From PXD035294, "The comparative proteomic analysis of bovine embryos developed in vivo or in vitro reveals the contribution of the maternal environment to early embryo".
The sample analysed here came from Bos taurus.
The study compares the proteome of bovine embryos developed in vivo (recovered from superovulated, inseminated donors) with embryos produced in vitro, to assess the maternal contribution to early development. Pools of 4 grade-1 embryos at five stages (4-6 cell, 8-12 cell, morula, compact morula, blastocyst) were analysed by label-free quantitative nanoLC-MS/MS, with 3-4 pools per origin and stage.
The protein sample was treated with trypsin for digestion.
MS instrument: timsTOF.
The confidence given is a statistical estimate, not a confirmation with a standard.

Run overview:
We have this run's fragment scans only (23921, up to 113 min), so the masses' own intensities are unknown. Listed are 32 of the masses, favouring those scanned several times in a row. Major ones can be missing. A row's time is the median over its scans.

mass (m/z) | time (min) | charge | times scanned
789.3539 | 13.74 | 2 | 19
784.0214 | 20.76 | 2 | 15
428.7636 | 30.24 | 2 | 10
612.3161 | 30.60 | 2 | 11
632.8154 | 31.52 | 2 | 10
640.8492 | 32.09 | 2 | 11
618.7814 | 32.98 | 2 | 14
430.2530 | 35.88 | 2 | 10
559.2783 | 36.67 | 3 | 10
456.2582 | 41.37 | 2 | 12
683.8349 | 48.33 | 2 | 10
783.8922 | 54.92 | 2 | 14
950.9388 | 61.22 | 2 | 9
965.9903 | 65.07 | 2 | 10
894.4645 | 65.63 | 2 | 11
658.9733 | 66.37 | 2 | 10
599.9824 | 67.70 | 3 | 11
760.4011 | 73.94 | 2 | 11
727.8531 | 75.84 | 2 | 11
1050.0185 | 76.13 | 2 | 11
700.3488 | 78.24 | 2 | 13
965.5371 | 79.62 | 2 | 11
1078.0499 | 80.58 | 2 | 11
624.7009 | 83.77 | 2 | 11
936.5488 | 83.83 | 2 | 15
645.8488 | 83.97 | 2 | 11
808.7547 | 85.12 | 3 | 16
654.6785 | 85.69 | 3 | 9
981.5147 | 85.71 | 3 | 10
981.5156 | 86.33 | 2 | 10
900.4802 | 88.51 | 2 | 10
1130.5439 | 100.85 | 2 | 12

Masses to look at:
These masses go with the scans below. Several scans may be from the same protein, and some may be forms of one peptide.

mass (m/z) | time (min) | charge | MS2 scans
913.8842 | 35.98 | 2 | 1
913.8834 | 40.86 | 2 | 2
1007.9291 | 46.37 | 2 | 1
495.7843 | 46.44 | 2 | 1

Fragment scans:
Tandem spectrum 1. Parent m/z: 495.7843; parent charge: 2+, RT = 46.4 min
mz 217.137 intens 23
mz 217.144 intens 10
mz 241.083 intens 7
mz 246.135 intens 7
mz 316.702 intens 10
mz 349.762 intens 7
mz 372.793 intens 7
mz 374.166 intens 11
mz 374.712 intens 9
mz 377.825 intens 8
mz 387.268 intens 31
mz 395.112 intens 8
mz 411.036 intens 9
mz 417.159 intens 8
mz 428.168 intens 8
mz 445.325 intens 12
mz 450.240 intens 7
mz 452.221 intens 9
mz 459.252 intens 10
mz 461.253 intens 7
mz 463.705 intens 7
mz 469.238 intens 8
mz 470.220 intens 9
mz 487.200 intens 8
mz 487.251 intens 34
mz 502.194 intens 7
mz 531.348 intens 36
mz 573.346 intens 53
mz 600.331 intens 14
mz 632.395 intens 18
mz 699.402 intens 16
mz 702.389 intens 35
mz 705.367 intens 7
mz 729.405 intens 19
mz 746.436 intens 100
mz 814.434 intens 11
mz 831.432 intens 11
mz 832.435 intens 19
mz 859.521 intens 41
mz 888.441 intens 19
Explained peaks:
ion	m/z
y5	531.348
y6 +T	632.395
y6^2	316.702
y7 +N	746.436
y8 +L	859.521
y7-NH3	729.405
a2	217.137
int. NTSA	374.166
Leading candidate: MLNTSALLK
Estimated confidence: 99%
Protein: Clusterin (CLU, P17697)

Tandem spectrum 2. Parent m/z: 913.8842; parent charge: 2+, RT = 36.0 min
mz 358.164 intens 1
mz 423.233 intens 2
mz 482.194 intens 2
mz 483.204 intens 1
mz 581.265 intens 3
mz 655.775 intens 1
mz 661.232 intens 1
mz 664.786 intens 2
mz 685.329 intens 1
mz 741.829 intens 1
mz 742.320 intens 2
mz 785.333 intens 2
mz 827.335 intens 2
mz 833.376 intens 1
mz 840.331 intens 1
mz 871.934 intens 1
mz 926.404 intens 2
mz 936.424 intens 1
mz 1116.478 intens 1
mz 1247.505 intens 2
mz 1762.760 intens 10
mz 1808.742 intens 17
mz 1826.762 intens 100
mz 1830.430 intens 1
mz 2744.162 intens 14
Explained peaks:
ion	m/z
y3 +FTR	423.233
y12^2	741.829
y13^2 +S	785.333
b4	482.194
b5 +V	581.265
b7 +MD	827.335
b8 +V	926.404
y11-NH3^2	664.786
p	1826.762
Leading candidate: EQSHVMDVM[+15.9949]EDSFTR
Estimated confidence: 90%
Protein: Clusterin (CLU, P17697)

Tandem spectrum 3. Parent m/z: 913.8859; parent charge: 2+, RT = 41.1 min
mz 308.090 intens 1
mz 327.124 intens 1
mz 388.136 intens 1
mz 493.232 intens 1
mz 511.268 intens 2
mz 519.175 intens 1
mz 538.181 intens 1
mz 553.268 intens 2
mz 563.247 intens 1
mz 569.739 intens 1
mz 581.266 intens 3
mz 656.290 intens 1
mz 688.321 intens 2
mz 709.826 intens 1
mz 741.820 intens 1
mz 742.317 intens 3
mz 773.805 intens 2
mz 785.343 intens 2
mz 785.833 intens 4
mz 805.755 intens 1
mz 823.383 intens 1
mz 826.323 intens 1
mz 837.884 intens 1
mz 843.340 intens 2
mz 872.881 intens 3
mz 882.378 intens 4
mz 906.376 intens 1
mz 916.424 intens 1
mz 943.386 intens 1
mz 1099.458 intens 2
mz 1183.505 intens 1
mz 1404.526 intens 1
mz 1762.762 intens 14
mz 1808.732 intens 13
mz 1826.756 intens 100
Same precursor as scan 2, but 5 min later. A modification may sit on another residue here, which would move the fragments between the two sites. Shared peaks include scan 2's b5, y12^2 and y13^2.
Explained peaks:
ion	m/z
y9	1099.458
y12^2 +HVM[+15.9949]	741.820
y13^2 +S	785.343
b5	581.266
b7 +M[+15.9949]D	843.340
b12	1404.526
y4-NH3	493.232
b3-H2O	327.124
b5-H2O	563.247
a5	553.268
p	1826.756
Leading candidate: EQSHVM[+15.9949]DVMEDSFTR
Estimated confidence: 90%
Protein: Clusterin (CLU, P17697)

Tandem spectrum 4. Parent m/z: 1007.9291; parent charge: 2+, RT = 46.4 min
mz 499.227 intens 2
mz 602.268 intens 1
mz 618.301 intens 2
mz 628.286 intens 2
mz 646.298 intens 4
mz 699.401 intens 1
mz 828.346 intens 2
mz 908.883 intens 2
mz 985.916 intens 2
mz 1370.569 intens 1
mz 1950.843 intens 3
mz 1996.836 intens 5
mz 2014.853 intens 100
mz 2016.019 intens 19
Explained peaks:
ion	m/z
y14^2	908.883
b4	499.227
b5 +F	646.298
b5-H2O	628.286
a5	618.301
p	2014.853
Leading candidate: TPYHFPTM[+15.9949]EFTENNDR
Estimated confidence: 60%
Protein: Clusterin (CLU, P17697), if the peptide is right

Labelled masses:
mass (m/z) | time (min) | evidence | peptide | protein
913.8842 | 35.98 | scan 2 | EQSHVMDVM[+15.9949]EDSFTR | CLU
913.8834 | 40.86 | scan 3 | EQSHVM[+15.9949]DVMEDSFTR | CLU
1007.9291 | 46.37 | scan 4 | TPYHFPTM[+15.9949]EFTENNDR (uncertain) | CLU, if the peptide is right
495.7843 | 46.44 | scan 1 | MLNTSALLK | CLU

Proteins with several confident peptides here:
- Scans 1, 2 and 3: 2 peptides of Clusterin (CLU, P17697). These scans cover residues 162-176 and 344-352 of its 439 residues. Scan 4 may belong here too.